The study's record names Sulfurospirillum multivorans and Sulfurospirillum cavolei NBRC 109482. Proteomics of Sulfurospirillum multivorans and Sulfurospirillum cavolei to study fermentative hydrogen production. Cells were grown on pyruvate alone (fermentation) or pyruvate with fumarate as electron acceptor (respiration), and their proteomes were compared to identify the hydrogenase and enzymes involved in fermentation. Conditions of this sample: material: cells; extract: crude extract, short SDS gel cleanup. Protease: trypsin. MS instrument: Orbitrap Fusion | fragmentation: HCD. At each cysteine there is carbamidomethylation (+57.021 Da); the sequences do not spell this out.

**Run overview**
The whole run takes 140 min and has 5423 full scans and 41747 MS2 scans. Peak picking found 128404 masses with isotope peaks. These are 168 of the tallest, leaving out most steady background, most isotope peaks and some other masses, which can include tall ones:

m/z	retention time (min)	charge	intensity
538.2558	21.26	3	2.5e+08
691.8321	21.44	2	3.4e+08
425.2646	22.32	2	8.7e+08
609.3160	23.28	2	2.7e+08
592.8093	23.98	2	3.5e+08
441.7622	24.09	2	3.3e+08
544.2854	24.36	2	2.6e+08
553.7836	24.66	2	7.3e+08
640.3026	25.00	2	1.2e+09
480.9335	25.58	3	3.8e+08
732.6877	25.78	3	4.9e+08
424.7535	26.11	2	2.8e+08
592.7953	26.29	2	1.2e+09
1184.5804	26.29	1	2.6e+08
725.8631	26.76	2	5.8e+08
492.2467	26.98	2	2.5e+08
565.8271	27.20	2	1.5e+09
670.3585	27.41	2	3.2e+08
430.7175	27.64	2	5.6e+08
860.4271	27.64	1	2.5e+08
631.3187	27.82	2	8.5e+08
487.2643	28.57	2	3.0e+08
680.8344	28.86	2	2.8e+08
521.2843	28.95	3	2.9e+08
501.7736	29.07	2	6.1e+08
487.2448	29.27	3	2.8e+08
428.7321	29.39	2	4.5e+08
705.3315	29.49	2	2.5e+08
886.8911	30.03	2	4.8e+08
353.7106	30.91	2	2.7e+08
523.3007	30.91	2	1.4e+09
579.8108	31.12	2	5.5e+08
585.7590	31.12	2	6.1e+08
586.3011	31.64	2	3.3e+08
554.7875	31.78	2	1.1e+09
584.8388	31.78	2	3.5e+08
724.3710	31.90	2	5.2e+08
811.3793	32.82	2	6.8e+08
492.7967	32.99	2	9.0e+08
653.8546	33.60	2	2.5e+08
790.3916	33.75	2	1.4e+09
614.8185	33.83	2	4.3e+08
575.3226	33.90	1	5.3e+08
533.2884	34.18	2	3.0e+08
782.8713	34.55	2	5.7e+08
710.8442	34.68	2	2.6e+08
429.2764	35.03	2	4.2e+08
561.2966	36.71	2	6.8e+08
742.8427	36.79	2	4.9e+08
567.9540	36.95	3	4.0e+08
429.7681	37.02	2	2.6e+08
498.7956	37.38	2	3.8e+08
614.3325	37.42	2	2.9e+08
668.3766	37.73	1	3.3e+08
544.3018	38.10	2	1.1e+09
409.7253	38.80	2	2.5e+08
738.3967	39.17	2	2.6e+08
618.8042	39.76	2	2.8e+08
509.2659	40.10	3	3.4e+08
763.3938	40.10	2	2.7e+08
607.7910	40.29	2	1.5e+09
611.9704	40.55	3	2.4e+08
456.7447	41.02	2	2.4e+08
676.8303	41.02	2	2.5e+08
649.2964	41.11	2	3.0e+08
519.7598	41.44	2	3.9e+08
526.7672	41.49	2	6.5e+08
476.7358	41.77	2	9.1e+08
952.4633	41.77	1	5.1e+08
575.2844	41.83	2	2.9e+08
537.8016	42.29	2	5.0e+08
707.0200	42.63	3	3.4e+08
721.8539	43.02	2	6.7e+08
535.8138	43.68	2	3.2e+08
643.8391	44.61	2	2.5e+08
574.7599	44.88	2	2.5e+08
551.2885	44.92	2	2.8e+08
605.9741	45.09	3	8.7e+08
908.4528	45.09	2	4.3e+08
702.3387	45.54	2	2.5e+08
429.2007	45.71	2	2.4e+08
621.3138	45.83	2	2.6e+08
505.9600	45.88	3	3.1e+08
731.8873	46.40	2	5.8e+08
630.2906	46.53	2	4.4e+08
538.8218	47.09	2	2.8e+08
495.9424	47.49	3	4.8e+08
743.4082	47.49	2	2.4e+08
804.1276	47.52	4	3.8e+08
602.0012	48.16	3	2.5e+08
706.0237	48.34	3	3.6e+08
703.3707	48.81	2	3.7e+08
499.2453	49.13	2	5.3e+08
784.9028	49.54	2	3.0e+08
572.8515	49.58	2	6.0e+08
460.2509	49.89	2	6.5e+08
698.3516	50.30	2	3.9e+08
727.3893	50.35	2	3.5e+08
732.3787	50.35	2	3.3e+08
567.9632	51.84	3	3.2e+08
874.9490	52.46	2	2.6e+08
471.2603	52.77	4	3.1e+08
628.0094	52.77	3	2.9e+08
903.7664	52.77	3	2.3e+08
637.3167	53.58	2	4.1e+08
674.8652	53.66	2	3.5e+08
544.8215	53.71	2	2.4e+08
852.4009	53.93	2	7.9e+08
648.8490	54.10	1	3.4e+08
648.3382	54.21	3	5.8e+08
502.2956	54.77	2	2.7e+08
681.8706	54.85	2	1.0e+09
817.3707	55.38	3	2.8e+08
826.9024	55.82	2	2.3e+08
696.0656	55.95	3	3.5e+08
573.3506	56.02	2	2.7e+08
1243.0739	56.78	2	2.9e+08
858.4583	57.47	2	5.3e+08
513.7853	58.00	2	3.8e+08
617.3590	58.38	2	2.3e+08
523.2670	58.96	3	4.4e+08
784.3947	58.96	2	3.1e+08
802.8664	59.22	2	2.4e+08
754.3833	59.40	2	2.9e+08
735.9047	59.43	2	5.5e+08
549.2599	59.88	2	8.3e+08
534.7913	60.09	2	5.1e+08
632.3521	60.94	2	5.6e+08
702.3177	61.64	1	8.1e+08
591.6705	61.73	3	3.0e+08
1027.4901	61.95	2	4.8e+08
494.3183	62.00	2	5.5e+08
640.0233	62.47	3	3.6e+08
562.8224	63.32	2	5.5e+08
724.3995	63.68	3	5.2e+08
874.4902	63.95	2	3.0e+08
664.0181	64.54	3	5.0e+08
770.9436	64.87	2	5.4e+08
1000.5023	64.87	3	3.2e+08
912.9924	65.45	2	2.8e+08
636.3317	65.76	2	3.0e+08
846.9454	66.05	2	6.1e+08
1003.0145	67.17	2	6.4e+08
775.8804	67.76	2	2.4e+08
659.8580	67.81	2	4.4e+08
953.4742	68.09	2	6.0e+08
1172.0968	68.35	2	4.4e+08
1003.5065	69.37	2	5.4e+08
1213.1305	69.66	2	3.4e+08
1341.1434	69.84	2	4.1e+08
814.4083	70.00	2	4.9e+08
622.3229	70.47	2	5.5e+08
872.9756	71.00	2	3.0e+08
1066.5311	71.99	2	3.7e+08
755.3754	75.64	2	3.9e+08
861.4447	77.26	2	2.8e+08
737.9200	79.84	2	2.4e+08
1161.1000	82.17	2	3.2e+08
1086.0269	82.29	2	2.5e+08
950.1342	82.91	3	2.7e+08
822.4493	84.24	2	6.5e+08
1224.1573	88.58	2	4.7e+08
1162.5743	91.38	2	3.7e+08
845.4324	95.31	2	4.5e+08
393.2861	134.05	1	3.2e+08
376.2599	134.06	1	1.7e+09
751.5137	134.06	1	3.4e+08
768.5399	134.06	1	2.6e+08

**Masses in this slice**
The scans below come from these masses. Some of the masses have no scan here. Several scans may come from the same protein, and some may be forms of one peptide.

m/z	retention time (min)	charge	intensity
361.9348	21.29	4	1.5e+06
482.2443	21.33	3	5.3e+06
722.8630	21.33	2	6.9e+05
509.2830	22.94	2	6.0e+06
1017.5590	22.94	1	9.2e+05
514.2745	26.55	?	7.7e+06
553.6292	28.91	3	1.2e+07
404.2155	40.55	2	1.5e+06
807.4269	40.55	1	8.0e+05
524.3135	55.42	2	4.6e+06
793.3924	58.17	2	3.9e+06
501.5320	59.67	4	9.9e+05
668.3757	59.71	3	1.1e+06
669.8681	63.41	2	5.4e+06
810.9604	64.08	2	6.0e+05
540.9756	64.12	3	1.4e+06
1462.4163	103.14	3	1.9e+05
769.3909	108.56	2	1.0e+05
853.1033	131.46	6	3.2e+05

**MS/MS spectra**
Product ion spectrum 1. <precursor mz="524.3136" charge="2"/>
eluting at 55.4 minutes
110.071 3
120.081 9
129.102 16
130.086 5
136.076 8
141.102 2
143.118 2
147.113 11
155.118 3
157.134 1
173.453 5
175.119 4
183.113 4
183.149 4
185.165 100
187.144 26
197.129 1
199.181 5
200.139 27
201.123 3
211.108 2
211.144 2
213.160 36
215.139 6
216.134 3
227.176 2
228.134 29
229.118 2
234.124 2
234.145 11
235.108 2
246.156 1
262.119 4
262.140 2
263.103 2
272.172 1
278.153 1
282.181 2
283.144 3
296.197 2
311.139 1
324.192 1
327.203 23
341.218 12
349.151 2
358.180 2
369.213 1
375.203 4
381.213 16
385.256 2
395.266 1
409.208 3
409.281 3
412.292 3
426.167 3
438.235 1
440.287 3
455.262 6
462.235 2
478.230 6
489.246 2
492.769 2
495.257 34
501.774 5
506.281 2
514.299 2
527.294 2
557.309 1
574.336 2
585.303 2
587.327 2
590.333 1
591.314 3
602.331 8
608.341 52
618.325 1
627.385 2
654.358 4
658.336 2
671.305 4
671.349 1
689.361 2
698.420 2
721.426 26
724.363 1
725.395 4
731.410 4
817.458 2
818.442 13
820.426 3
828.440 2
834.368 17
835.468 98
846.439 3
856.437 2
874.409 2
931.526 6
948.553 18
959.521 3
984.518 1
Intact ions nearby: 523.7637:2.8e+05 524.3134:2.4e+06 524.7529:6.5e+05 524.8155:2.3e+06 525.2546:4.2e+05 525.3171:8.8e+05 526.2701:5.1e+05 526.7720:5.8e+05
Putative IDs: {"VLNIINFSK": 0.99}
Protein: diguanylate cyclase (SMUL_0525, A0AA86DYM5)
Fragment annotation:
imm F 120.081
y_1-H2O+ 129.102
y_1-NH3+ 130.086
y_1+ 147.113
a_2+ 185.165
internal II-CO 199.181
internal LN-CO 200.139
b_2+ 213.160
y_2-H2O+ 216.134
internal II 227.176
internal LN 228.134
internal NF-CO 234.124
y_2+ 234.145
internal FS 235.108
internal NF 262.119
b_3+ 327.203
internal LNI 341.218
internal NFS 349.151
internal INF 375.203
y_3+ 381.213
a_4+ 412.292
b_4+ 440.287
internal NIIN 455.262
internal INFS 462.235
y_4-NH3+ 478.230
y_4+ 495.257
y_5-H2O+ 590.333
y_5-NH3+ 591.314
y_5+ 608.341
y_6+ 721.426
y_7-H2O+ 817.458
y_7-NH3+ 818.442
y_7+ 835.468
y_8-NH3+ 931.526
y_8+ 948.553

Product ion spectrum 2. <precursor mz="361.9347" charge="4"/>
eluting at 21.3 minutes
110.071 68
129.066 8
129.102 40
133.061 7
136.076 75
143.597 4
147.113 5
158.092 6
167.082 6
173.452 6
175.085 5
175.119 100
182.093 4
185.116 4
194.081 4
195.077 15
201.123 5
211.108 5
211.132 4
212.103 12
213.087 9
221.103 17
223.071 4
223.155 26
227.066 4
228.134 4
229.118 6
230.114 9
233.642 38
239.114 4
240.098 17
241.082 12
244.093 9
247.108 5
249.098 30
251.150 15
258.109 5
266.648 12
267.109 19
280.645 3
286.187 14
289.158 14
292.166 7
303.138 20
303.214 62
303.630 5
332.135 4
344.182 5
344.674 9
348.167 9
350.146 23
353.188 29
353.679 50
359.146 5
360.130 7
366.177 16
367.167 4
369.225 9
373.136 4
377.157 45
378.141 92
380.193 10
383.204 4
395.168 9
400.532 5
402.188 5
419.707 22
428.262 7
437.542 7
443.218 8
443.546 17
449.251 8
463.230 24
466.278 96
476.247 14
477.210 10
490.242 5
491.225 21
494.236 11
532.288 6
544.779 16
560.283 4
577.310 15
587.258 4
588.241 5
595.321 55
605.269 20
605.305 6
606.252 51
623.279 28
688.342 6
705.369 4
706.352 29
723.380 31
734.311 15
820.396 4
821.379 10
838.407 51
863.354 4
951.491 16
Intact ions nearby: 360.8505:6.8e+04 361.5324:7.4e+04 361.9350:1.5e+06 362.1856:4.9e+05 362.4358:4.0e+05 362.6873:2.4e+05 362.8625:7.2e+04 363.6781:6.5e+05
Putative IDs: {"VQEHIDQEYKR": 0.99}
Protein: diguanylate cyclase (SMUL_0525, A0AA86DYM5)
Fragment annotation:
imm H 110.071
imm Y 136.076
y_2-NH3++ 143.597
y_1-NH3+ 158.092
y_1+ 175.119
internal ID-CO 201.123
b_2-NH3+ 211.108
internal HI-CO 223.155
b_2+ 228.134
internal ID 229.118
internal QE-CO 230.114
y_3++ 233.642
internal EH-CO 239.114
internal QE-H2O 240.098
internal DQ 244.093
internal EH-H2O 249.098
internal HI 251.150
internal QE 258.109
internal EH 267.109
y_2-NH3+ 286.187
y_4-H2O++ 289.158
internal YK 292.166
y_2+ 303.214
y_5-H2O++ 353.188
y_5-NH3++ 353.679
internal HID 366.177
internal DQE 373.136
internal QEH-H2O 377.157
internal EHI 380.193
internal QEH 395.168
y_6++ 419.707
y_3-NH3+ 449.251
y_3+ 466.278
y_7++ 476.247
b_4-NH3+ 477.210
b_4+ 494.236
y_8++ 544.779
y_4-H2O+ 577.310
y_4+ 595.321
y_5-H2O+ 705.369
y_5-NH3+ 706.352
y_5+ 723.380
y_6-H2O+ 820.396
y_6-NH3+ 821.379
y_6+ 838.407
y_7+ 951.491

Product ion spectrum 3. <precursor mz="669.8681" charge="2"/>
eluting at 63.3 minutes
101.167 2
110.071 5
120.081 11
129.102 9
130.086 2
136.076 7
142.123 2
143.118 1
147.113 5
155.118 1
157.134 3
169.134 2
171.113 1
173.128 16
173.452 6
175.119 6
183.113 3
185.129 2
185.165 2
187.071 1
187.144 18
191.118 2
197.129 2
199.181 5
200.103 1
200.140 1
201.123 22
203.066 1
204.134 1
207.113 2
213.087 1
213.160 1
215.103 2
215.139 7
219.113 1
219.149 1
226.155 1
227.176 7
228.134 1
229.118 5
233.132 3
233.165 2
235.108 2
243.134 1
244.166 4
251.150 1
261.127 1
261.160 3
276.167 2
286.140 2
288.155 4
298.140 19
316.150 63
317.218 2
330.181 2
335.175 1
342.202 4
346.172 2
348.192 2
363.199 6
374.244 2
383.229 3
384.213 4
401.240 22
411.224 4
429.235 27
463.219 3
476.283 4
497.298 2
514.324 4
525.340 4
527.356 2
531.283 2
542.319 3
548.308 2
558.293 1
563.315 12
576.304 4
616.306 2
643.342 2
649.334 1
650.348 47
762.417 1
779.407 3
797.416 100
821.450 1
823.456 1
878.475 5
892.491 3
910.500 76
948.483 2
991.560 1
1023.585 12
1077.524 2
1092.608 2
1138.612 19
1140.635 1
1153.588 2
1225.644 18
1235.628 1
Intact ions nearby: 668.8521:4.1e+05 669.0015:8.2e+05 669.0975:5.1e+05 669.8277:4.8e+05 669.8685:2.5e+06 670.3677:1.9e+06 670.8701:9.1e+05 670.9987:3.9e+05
Putative IDs: {"ISDILFSSLSTR": 0.99}
Protein: diguanylate cyclase (SMUL_0525, A0AA86DYM5)
Fragment annotation:
imm F 120.081
a_2+ 173.128
y_1+ 175.119
b_2-H2O+ 183.113
internal IL-CO 199.181
b_2+ 201.123
internal SD 203.066
internal FS-CO 207.113
internal IL 227.176
internal DI 229.118
internal LF-CO 233.165
internal FS 235.108
internal LF 261.160
y_2+ 276.167
a_3+ 288.155
b_3-H2O+ 298.140
b_3+ 316.150
internal LFS-H2O 330.181
internal DIL 342.202
y_3-NH3+ 346.172
internal LFS 348.192
y_3+ 363.199
internal ILF 374.244
a_4+ 401.240
b_4-H2O+ 411.224
b_4+ 429.235
y_4+ 476.283
a_5+ 514.324
b_5+ 542.319
y_5+ 563.315
y_6+ 650.348
y_7-H2O+ 779.407
y_7+ 797.416
y_8-H2O+ 892.491
y_8+ 910.500
y_9+ 1023.585
y_10+ 1138.612
y_11+ 1225.644

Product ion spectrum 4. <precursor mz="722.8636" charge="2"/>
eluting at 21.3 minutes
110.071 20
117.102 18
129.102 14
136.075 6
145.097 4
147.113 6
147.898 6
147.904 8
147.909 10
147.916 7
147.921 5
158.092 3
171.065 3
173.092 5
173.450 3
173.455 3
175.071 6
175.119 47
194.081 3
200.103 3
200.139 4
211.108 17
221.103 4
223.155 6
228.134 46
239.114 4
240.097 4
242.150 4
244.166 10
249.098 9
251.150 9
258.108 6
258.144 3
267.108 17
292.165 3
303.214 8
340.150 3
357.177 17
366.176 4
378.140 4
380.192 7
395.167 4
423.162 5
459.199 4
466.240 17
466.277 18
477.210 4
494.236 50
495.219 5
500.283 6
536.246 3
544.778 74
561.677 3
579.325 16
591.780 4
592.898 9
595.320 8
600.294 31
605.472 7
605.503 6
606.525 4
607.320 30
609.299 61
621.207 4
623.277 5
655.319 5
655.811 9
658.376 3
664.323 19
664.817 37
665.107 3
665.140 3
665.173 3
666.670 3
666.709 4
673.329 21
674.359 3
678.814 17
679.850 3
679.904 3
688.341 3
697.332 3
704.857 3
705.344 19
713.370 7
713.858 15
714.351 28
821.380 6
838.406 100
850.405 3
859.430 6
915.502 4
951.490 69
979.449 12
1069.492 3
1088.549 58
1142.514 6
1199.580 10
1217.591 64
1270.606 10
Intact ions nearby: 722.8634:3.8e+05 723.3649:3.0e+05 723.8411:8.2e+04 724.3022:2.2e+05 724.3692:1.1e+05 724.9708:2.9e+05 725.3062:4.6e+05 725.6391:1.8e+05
Same neutral mass as scan 2, at another charge and at about the same time. Shared peaks include that scan's b_4+, y_1+, y_2+, y_3+, y_4+, y_6+, y_7+ and y_8++.
Putative IDs: {"VQEHIDQEYKR": 0.99}
Protein: diguanylate cyclase (SMUL_0525, A0AA86DYM5)
Fragment annotation:
imm H 110.071
imm Y 136.075
y_1-NH3+ 158.092
y_1+ 175.119
a_2+ 200.139
b_2-NH3+ 211.108
internal HI-CO 223.155
b_2+ 228.134
internal EH-CO 239.114
internal QE-H2O 240.097
internal EH-H2O 249.098
internal HI 251.150
internal QE 258.108
internal EH 267.108
internal YK 292.165
y_2+ 303.214
b_3-NH3+ 340.150
b_3+ 357.177
internal HID 366.176
internal EHI 380.192
internal QEH 395.167
a_4+ 466.240
y_3+ 466.277
b_4-NH3+ 477.210
b_4+ 494.236
internal EHID 495.219
y_8++ 544.778
a_5+ 579.325
y_4+ 595.320
y_9-H2O++ 600.294
b_5+ 607.320
y_9++ 609.299
y_10-H2O++ 664.323
y_10-NH3++ 664.817
y_10++ 673.329
prec-H2O++ 713.858
prec-NH3++ 714.351
y_6-NH3+ 821.380
y_6+ 838.406
b_7+ 850.405
y_7+ 951.490
b_8+ 979.449
y_8+ 1088.549
b_9+ 1142.514
y_9-H2O+ 1199.580
y_9+ 1217.591
b_10+ 1270.606

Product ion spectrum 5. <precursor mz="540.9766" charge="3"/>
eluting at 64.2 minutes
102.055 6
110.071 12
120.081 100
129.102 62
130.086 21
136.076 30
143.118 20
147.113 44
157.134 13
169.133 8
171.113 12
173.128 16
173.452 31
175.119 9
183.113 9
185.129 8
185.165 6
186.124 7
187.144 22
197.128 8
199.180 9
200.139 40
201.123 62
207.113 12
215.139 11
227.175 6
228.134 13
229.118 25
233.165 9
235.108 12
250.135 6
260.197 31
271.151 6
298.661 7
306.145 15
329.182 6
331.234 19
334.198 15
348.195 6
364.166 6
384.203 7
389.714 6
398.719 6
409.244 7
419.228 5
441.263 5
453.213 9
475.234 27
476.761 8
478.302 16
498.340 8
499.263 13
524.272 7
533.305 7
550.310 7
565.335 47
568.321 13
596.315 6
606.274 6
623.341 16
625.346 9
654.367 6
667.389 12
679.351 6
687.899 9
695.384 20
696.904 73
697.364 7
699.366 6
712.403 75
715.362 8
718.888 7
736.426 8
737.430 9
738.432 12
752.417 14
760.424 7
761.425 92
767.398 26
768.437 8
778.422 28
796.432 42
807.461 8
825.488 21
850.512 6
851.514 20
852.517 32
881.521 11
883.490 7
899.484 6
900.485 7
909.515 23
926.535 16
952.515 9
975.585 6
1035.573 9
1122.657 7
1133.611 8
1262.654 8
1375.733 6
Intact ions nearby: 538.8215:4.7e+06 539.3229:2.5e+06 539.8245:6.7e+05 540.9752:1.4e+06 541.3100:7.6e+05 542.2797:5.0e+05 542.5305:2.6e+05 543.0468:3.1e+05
Putative IDs: {"VENRPVTLFSFALK": 0.99}
Protein: diguanylate cyclase (SMUL_0525, A0AA86DYM5)
Fragment annotation:
imm E 102.055
imm F 120.081
y_1-H2O+ 129.102
y_1-NH3+ 130.086
y_1+ 147.113
internal AL-CO 157.134
internal PV-CO 169.133
internal AL 185.129
internal TL-CO 187.144
internal PV 197.128
a_2+ 201.123
internal FS-CO 207.113
internal TL 215.139
b_2+ 229.118
internal FS 235.108
b_4++ 250.135
y_2+ 260.197
internal NR 271.151
b_5++ 298.661
internal SFA 306.145
y_3+ 331.234
b_6++ 348.195
b_7-H2O++ 389.714
b_7++ 398.719
internal SFAL 419.228
internal FSFA 453.213
y_4+ 478.302
b_4+ 499.263
y_5+ 565.335
a_5+ 568.321
b_5+ 596.315
a_6+ 667.389
y_12-H2O++ 687.899
b_6+ 695.384
y_12++ 696.904
y_6+ 712.403
y_13-H2O++ 752.417
y_13++ 761.425
a_7+ 768.437
b_7-H2O+ 778.422
b_7+ 796.432
y_7+ 825.488
a_8+ 881.521
b_8+ 909.515
y_8+ 926.535
y_10+ 1122.657

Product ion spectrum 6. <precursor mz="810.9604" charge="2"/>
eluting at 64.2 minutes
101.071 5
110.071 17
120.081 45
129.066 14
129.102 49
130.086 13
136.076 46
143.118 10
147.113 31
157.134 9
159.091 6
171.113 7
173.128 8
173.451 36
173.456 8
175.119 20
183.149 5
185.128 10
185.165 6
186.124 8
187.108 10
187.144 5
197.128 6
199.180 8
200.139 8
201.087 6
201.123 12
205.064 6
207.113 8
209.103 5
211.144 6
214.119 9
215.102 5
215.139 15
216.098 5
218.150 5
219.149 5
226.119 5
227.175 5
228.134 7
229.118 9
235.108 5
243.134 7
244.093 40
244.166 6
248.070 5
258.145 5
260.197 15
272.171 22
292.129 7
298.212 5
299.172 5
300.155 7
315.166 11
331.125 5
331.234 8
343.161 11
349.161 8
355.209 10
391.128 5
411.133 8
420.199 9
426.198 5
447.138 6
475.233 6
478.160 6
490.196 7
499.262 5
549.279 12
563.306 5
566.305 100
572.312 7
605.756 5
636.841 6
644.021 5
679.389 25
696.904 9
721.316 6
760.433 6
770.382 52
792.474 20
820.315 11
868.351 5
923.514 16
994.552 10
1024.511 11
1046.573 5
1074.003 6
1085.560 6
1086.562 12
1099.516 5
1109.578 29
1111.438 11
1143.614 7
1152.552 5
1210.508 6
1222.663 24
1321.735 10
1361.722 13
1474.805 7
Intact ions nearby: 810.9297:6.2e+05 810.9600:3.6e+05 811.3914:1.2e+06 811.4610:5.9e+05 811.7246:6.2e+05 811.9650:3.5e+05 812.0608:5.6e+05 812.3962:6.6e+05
The same neutral mass as scan 5, in a different charge state and at about the same time. The peaks in common include scan 5's b_2+, b_4+, y_1+, y_2+, y_3+ and y_12++.
Putative IDs: {"VENRPVTLFSFALK": 0.99}
Protein: diguanylate cyclase (SMUL_0525, A0AA86DYM5)
Fragment annotation:
imm F 120.081
y_1-H2O+ 129.102
y_1-NH3+ 130.086
y_1+ 147.113
a_2+ 201.123
b_2+ 229.118
y_2+ 260.197
a_3+ 315.166
y_3+ 331.234
b_3+ 343.161
b_4+ 499.262
b_10-H2O++ 563.306
b_10++ 572.312
b_11-H2O++ 636.841
y_12++ 696.904
b_10+ 1143.614
b_12+ 1361.722
b_13+ 1474.805
Likely co-fragmented peptide: GADVM(+15.99)GSADYQVIDAMLIPNHAK [z=3] - b_2+ 129.066, y_2+ 218.150, b_3+ 244.093, y_3+ 355.209, b_5+ 490.196, y_5+ 566.305, y_6+ 679.389, y_7+ 792.474, b_9+ 820.315, y_8+ 923.514, y_9+ 994.552, y_10+ 1109.578, b_11+ 1111.438, b_12+ 1210.508, y_11+ 1222.663, y_12+ 1321.735

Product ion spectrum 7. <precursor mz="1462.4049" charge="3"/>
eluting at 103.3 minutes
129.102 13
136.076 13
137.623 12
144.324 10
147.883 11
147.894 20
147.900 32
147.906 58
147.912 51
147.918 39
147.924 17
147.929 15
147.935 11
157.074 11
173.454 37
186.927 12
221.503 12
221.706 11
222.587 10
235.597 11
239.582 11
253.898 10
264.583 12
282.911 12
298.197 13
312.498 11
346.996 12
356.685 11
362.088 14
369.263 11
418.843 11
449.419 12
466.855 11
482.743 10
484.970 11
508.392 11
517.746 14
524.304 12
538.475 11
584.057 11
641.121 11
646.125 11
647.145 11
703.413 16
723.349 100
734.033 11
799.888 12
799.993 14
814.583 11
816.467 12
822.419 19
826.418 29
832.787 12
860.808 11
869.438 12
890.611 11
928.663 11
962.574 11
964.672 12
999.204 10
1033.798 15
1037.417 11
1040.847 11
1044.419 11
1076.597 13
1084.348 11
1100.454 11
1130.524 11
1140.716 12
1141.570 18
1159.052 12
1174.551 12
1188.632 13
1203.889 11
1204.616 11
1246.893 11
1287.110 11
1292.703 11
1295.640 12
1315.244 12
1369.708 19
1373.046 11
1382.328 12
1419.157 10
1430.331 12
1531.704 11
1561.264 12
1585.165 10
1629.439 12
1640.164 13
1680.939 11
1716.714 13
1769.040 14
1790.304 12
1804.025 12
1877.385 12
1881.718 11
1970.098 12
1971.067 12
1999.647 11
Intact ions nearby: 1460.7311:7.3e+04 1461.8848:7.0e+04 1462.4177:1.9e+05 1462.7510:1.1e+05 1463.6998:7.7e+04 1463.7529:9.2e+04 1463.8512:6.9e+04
Putative IDs: no reliable match

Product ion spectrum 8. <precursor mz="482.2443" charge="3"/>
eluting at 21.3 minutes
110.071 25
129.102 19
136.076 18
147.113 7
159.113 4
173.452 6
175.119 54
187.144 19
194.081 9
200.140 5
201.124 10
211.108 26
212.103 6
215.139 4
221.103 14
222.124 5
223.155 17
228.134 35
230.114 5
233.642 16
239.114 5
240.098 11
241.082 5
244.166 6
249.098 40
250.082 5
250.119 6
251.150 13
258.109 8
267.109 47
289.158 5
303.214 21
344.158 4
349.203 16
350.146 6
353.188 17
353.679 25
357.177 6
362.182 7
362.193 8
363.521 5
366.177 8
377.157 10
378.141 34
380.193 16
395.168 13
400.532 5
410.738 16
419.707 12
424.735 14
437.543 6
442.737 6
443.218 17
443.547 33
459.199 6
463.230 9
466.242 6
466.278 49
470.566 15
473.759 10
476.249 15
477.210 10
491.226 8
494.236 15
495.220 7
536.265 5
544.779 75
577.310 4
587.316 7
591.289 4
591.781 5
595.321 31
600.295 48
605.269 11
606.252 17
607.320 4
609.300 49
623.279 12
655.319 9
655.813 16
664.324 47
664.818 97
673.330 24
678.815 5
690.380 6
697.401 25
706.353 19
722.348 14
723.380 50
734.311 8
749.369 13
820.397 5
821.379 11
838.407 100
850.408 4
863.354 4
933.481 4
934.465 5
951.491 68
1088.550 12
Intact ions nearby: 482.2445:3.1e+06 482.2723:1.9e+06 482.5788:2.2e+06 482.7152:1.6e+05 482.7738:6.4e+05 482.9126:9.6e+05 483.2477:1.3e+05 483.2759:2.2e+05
Same neutral mass as scan 2, in a different charge state and at about the same time. The peaks in common include that scan's y_3++, y_4+, y_5+, y_6+, y_6++, y_7+, y_7++ and y_8++.
Putative IDs: {"VQEHIDQEYKR": 0.99}
Protein: diguanylate cyclase (SMUL_0525, A0AA86DYM5)
Fragment annotation:
imm H 110.071
imm Y 136.076
y_1+ 175.119
a_2+ 200.140
b_2-NH3+ 211.108
internal HI-CO 223.155
b_2+ 228.134
internal QE-CO 230.114
y_3++ 233.642
internal EH-CO 239.114
internal QE-H2O 240.098
internal EH-H2O 249.098
internal HI 251.150
internal QE 258.109
internal EH 267.109
y_4-H2O++ 289.158
y_2+ 303.214
y_5-H2O++ 353.188
y_5-NH3++ 353.679
b_3+ 357.177
internal EHI-H2O 362.182
y_5++ 362.193
y_8+++ 363.521
internal HID 366.177
internal QEH-H2O 377.157
internal EHI 380.193
internal QEH 395.168
y_6++ 419.707
a_4+ 466.242
y_3+ 466.278
y_7++ 476.249
b_4-NH3+ 477.210
b_4+ 494.236
internal EHID 495.220
y_8-NH3++ 536.265
y_8++ 544.779
y_4-H2O+ 577.310
y_4+ 595.321
y_9-H2O++ 600.295
b_5+ 607.320
y_9++ 609.300
y_10-H2O++ 664.324
y_10-NH3++ 664.818
y_10++ 673.330
y_5-NH3+ 706.353
b_6+ 722.348
y_5+ 723.380
y_6-H2O+ 820.397
y_6-NH3+ 821.379
y_6+ 838.407
b_7+ 850.408
y_7-H2O+ 933.481
y_7-NH3+ 934.465
y_7+ 951.491
y_8+ 1088.550

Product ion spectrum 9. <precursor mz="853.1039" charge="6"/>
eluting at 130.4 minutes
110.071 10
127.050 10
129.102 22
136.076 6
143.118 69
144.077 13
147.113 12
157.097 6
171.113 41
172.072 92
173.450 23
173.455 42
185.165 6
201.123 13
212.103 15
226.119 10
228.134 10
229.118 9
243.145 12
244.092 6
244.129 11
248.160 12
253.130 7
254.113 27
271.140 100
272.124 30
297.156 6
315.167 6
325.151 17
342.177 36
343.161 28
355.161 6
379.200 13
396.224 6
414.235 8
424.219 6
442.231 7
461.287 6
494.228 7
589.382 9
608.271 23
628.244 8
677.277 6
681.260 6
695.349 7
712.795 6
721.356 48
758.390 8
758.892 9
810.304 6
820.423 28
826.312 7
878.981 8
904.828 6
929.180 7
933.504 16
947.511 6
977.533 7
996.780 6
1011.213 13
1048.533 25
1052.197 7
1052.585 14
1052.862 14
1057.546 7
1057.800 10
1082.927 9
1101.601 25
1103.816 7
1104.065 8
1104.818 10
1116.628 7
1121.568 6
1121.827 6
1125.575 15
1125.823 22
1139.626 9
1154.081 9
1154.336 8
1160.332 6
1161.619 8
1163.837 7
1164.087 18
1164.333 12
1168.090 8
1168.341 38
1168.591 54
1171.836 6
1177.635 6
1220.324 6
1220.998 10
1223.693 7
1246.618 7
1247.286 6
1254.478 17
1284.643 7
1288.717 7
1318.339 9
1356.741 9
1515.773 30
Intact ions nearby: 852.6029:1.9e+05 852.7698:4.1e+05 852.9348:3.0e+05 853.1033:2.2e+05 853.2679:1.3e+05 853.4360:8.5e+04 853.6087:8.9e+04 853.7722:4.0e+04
Putative IDs: no confident match

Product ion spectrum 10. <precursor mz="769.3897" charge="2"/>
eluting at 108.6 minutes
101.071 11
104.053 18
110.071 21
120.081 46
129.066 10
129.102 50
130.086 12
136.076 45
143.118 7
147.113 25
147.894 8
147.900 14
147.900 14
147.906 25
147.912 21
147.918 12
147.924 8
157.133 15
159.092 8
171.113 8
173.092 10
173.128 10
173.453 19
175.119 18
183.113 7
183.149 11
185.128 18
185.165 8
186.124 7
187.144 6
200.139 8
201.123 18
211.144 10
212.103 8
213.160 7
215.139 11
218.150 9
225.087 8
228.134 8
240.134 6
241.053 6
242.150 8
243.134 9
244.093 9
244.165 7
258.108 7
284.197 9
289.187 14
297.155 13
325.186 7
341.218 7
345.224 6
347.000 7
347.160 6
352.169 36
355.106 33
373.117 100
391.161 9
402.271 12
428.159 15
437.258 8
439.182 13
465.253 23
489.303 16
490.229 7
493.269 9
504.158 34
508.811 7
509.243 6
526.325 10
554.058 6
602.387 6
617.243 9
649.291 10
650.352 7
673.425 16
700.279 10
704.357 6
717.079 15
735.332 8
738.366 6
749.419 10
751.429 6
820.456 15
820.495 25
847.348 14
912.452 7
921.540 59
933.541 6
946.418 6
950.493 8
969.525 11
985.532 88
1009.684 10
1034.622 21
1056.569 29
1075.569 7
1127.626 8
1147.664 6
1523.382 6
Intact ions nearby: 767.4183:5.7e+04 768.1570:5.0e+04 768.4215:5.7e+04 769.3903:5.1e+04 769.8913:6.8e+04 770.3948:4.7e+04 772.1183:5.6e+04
Putative IDs: {"CTQ(-17.03)MLTFALSIAAK": 0.75, "something else": 0.25}
Protein: diguanylate cyclase (SMUL_0525, A0AA86DYM5), if the peptide is right
Fragment annotation:
imm M 104.053
imm F 120.081
y_1-H2O+ 129.102
y_1-NH3+ 130.086
y_1+ 147.113
y_2-H2O+ 200.139
y_2-NH3+ 201.123
y_2+ 218.150
y_3+ 289.187
b_3-H2O+ 355.106
b_3+ 373.117
y_4+ 402.271
y_5+ 489.303
b_4+ 504.158
y_10-H2O++ 508.811
y_6+ 602.387
b_5+ 617.243
y_7+ 673.425
b_6-H2O+ 700.279
y_8+ 820.495
b_7-H2O+ 847.348
y_9+ 921.540
y_10+ 1034.622
y_11-H2O+ 1147.664

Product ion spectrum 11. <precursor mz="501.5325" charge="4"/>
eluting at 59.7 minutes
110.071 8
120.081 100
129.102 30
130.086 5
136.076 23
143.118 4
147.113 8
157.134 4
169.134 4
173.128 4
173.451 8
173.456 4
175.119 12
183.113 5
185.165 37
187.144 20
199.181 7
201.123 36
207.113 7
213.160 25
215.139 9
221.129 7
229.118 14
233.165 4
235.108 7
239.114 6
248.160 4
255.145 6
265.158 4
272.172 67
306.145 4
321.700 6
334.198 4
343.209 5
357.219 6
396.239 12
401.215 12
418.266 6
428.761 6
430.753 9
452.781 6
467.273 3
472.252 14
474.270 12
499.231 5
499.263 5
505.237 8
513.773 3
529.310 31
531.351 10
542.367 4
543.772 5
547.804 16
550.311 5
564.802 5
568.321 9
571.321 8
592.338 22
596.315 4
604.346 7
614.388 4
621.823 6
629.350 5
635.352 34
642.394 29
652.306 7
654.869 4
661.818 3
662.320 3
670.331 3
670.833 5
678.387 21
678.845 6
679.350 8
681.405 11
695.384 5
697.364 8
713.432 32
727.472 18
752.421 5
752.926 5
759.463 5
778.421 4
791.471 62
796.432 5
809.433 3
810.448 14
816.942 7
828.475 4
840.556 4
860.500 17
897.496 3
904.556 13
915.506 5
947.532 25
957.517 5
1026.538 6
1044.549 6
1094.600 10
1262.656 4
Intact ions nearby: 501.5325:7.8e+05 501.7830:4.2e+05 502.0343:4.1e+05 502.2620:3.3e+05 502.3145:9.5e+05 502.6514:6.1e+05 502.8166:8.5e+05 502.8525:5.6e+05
Relative to scan 5, the neutral mass is about 382.19 Da heavier. The peaks in common include scan 5's b_2+, b_4+, b_5+, b_6+ and b_7+. Shifted by that mass: scan 5's y_1+ to 529.310 (y_4+ here), y_2+ to 642.394 (y_5+ here), y_3+ to 713.432 (y_6+ here), y_4+ to 860.500 (y_7+ here), y_5+ to 947.532 (y_8+ here).
Putative IDs: {"VENRPVTLFSFALKEPR": 0.99}
Protein: diguanylate cyclase (SMUL_0525, A0AA86DYM5)
Fragment annotation:
imm F 120.081
y_1+ 175.119
internal TL-CO 187.144
a_2+ 201.123
internal FS-CO 207.113
internal TL 215.139
b_2+ 229.118
internal FS 235.108
y_2-NH3+ 255.145
y_4++ 265.158
y_2+ 272.172
internal SFA 306.145
y_5++ 321.700
y_6++ 357.219
y_3+ 401.215
y_7++ 430.753
internal NRPV 467.273
y_8++ 474.270
b_4+ 499.263
y_4+ 529.310
y_9++ 547.804
a_5+ 568.321
y_15+++ 592.338
b_5+ 596.315
y_10++ 604.346
y_16+++ 635.352
y_5+ 642.394
y_11++ 654.869
b_6+ 695.384
y_6+ 713.432
y_13++ 752.926
b_7-H2O+ 778.421
b_7+ 796.432
y_7+ 860.500
y_8+ 947.532
y_9+ 1094.600

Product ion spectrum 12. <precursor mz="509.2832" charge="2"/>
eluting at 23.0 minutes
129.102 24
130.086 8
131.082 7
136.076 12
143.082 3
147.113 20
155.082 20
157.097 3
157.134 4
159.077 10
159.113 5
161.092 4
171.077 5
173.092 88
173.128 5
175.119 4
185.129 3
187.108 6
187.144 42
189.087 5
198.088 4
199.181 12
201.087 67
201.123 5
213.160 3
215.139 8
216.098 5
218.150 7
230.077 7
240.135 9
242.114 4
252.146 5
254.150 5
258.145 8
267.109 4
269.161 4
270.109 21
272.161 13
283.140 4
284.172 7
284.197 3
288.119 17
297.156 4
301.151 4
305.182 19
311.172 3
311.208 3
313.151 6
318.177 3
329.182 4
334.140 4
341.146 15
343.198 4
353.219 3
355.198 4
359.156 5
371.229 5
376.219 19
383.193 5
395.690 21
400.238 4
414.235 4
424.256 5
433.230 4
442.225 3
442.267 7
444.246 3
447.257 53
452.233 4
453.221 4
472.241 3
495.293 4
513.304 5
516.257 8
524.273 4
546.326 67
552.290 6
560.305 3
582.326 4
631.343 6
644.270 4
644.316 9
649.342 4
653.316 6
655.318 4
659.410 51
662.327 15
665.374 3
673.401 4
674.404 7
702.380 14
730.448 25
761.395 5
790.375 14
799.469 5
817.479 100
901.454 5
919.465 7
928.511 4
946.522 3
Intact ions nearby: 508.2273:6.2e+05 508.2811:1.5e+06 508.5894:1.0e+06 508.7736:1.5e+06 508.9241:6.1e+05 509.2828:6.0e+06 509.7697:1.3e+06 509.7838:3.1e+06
Putative IDs: {"AESALVAASAK": 0.99}
Protein: diguanylate cyclase (SMUL_0525, A0AA86DYM5)
Fragment annotation:
y_1-H2O+ 129.102
y_1-NH3+ 130.086
internal SA-CO 131.082
internal AA 143.082
y_1+ 147.113
internal AL-CO 157.134
internal SA 159.077
a_2+ 173.092
internal AL 185.129
b_2+ 201.087
y_2-NH3+ 201.123
internal LV 213.160
y_2+ 218.150
internal SAL-H2O 254.150
b_3-H2O+ 270.109
internal SAL 272.161
internal ALV 284.197
b_3+ 288.119
internal AASA 301.151
y_3+ 305.182
internal VAAS 329.182
b_4-H2O+ 341.146
b_4+ 359.156
internal SALV 371.229
y_4+ 376.219
y_9-H2O++ 400.238
a_5+ 444.246
y_5+ 447.257
b_5+ 472.241
y_6+ 546.326
y_7+ 659.410
y_8+ 730.448
y_9-H2O+ 799.469
y_9+ 817.479
y_10-H2O+ 928.511
y_10+ 946.522

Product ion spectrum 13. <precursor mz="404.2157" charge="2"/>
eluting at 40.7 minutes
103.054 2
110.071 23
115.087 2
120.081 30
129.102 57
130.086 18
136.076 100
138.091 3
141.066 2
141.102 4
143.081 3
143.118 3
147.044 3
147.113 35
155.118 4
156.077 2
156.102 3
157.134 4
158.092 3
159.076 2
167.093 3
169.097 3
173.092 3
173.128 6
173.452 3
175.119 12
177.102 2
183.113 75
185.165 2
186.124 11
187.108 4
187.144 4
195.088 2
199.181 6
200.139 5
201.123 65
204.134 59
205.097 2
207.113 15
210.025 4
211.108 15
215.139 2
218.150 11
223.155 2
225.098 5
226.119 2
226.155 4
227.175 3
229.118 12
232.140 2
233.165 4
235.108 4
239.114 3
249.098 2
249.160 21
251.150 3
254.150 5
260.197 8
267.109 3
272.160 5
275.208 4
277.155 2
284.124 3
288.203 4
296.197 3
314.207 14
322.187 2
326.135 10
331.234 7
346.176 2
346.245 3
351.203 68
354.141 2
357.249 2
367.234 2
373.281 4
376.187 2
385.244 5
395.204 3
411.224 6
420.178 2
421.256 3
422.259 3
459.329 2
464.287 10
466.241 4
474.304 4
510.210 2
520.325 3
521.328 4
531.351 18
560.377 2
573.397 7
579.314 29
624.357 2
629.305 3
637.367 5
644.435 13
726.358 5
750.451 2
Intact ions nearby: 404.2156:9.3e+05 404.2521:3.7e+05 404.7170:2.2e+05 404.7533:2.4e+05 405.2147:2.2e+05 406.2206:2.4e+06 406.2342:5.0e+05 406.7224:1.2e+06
Putative IDs: {"EVDIFGK": 0.99}
Protein: diguanylate cyclase (SMUL_0525, A0AA86DYM5)
Fragment annotation:
imm F 120.081
y_1-H2O+ 129.102
y_1-NH3+ 130.086
y_1+ 147.113
y_2-H2O+ 186.124
y_2-NH3+ 187.108
a_2+ 201.123
y_2+ 204.134
b_2-H2O+ 211.108
b_2+ 229.118
b_3-H2O+ 326.135
y_3+ 351.203
internal DIF 376.187
y_4+ 464.287
y_5+ 579.314

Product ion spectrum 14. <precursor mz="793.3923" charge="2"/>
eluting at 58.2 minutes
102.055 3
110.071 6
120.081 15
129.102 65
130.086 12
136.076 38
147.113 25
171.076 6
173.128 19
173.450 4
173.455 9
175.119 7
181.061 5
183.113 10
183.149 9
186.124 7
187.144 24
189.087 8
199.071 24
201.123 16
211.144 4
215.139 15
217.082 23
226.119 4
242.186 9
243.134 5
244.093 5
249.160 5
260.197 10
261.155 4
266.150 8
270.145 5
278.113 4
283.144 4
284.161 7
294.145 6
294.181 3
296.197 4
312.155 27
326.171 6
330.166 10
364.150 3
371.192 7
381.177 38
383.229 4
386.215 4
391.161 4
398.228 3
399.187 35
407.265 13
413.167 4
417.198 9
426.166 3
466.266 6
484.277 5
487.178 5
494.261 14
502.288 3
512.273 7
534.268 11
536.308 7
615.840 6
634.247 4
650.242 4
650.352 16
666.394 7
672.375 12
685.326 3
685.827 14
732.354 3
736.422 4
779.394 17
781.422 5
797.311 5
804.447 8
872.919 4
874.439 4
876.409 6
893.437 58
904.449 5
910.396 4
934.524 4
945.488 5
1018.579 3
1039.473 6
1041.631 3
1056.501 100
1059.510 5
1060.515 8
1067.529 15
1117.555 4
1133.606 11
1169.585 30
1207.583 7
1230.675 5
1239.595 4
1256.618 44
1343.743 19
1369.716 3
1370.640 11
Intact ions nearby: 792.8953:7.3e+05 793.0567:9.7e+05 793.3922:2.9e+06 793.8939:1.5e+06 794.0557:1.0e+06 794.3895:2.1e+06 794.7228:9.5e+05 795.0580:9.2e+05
Putative IDs: {"ESLSLYNENEFIK": 0.99}
Protein: diguanylate cyclase (SMUL_0525, A0AA86DYM5)
Fragment annotation:
a_1+ 102.055
imm F 120.081
y_1-H2O+ 129.102
y_1-NH3+ 130.086
imm Y 136.076
y_1+ 147.113
internal SL-CO 173.128
internal SL-H2O 183.113
a_2+ 189.087
b_2-H2O+ 199.071
internal SL 201.123
b_2+ 217.082
internal NE 244.093
y_2+ 260.197
internal YN 278.113
b_3-H2O+ 312.155
b_3+ 330.166
internal NEF 391.161
b_4-H2O+ 399.187
y_3+ 407.265
b_4+ 417.198
internal NENE 487.178
b_5-H2O+ 512.273
y_4+ 536.308
y_5+ 650.352
y_6+ 779.394
y_7-NH3+ 876.409
y_7+ 893.437
y_8-NH3+ 1039.473
y_8+ 1056.501
y_9+ 1169.585
y_10-NH3+ 1239.595
y_10+ 1256.618
Likely co-fragmented peptide: IKPIDTISTELLNK [z=2] - b_2+ 242.186, y_2+ 261.155, y_7+ 804.447, y_9+ 1018.579, y_10+ 1133.606, y_12+ 1343.743

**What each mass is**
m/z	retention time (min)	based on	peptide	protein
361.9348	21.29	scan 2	VQEHIDQEYKR	diguanylate cyclase (A0AA86DYM5)
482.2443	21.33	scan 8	VQEHIDQEYKR	diguanylate cyclase (A0AA86DYM5)
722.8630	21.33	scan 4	VQEHIDQEYKR	diguanylate cyclase (A0AA86DYM5)
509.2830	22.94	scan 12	AESALVAASAK	diguanylate cyclase (A0AA86DYM5)
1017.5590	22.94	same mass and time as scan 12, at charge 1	AESALVAASAK	diguanylate cyclase (A0AA86DYM5)
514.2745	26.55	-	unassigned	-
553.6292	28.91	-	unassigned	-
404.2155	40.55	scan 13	EVDIFGK	diguanylate cyclase (A0AA86DYM5)
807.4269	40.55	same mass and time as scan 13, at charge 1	EVDIFGK	diguanylate cyclase (A0AA86DYM5)
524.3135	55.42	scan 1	VLNIINFSK	diguanylate cyclase (A0AA86DYM5)
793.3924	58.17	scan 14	ESLSLYNENEFIK	diguanylate cyclase (A0AA86DYM5)
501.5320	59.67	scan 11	VENRPVTLFSFALKEPR	diguanylate cyclase (A0AA86DYM5)
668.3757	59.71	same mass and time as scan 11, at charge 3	VENRPVTLFSFALKEPR	diguanylate cyclase (A0AA86DYM5)
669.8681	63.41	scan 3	ISDILFSSLSTR	diguanylate cyclase (A0AA86DYM5)
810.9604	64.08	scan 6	VENRPVTLFSFALK	diguanylate cyclase (A0AA86DYM5)
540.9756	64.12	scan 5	VENRPVTLFSFALK	diguanylate cyclase (A0AA86DYM5)
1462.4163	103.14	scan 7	unassigned	-
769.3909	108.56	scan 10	CTQ(-17.03)MLTFALSIAAK (uncertain)	diguanylate cyclase (A0AA86DYM5), if the peptide is right
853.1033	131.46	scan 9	unassigned	-

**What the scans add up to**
- Scans 1, 2, 3, 4, 5, 6, 8, 11, 12, 13 and 14: 8 peptides of diguanylate cyclase (SMUL_0525, A0AA86DYM5). These scans cover residues 87-98, 125-137, 178-194, 257-276, 323-329 and 391-401 of its 417 residues. Scan 10 may belong here too.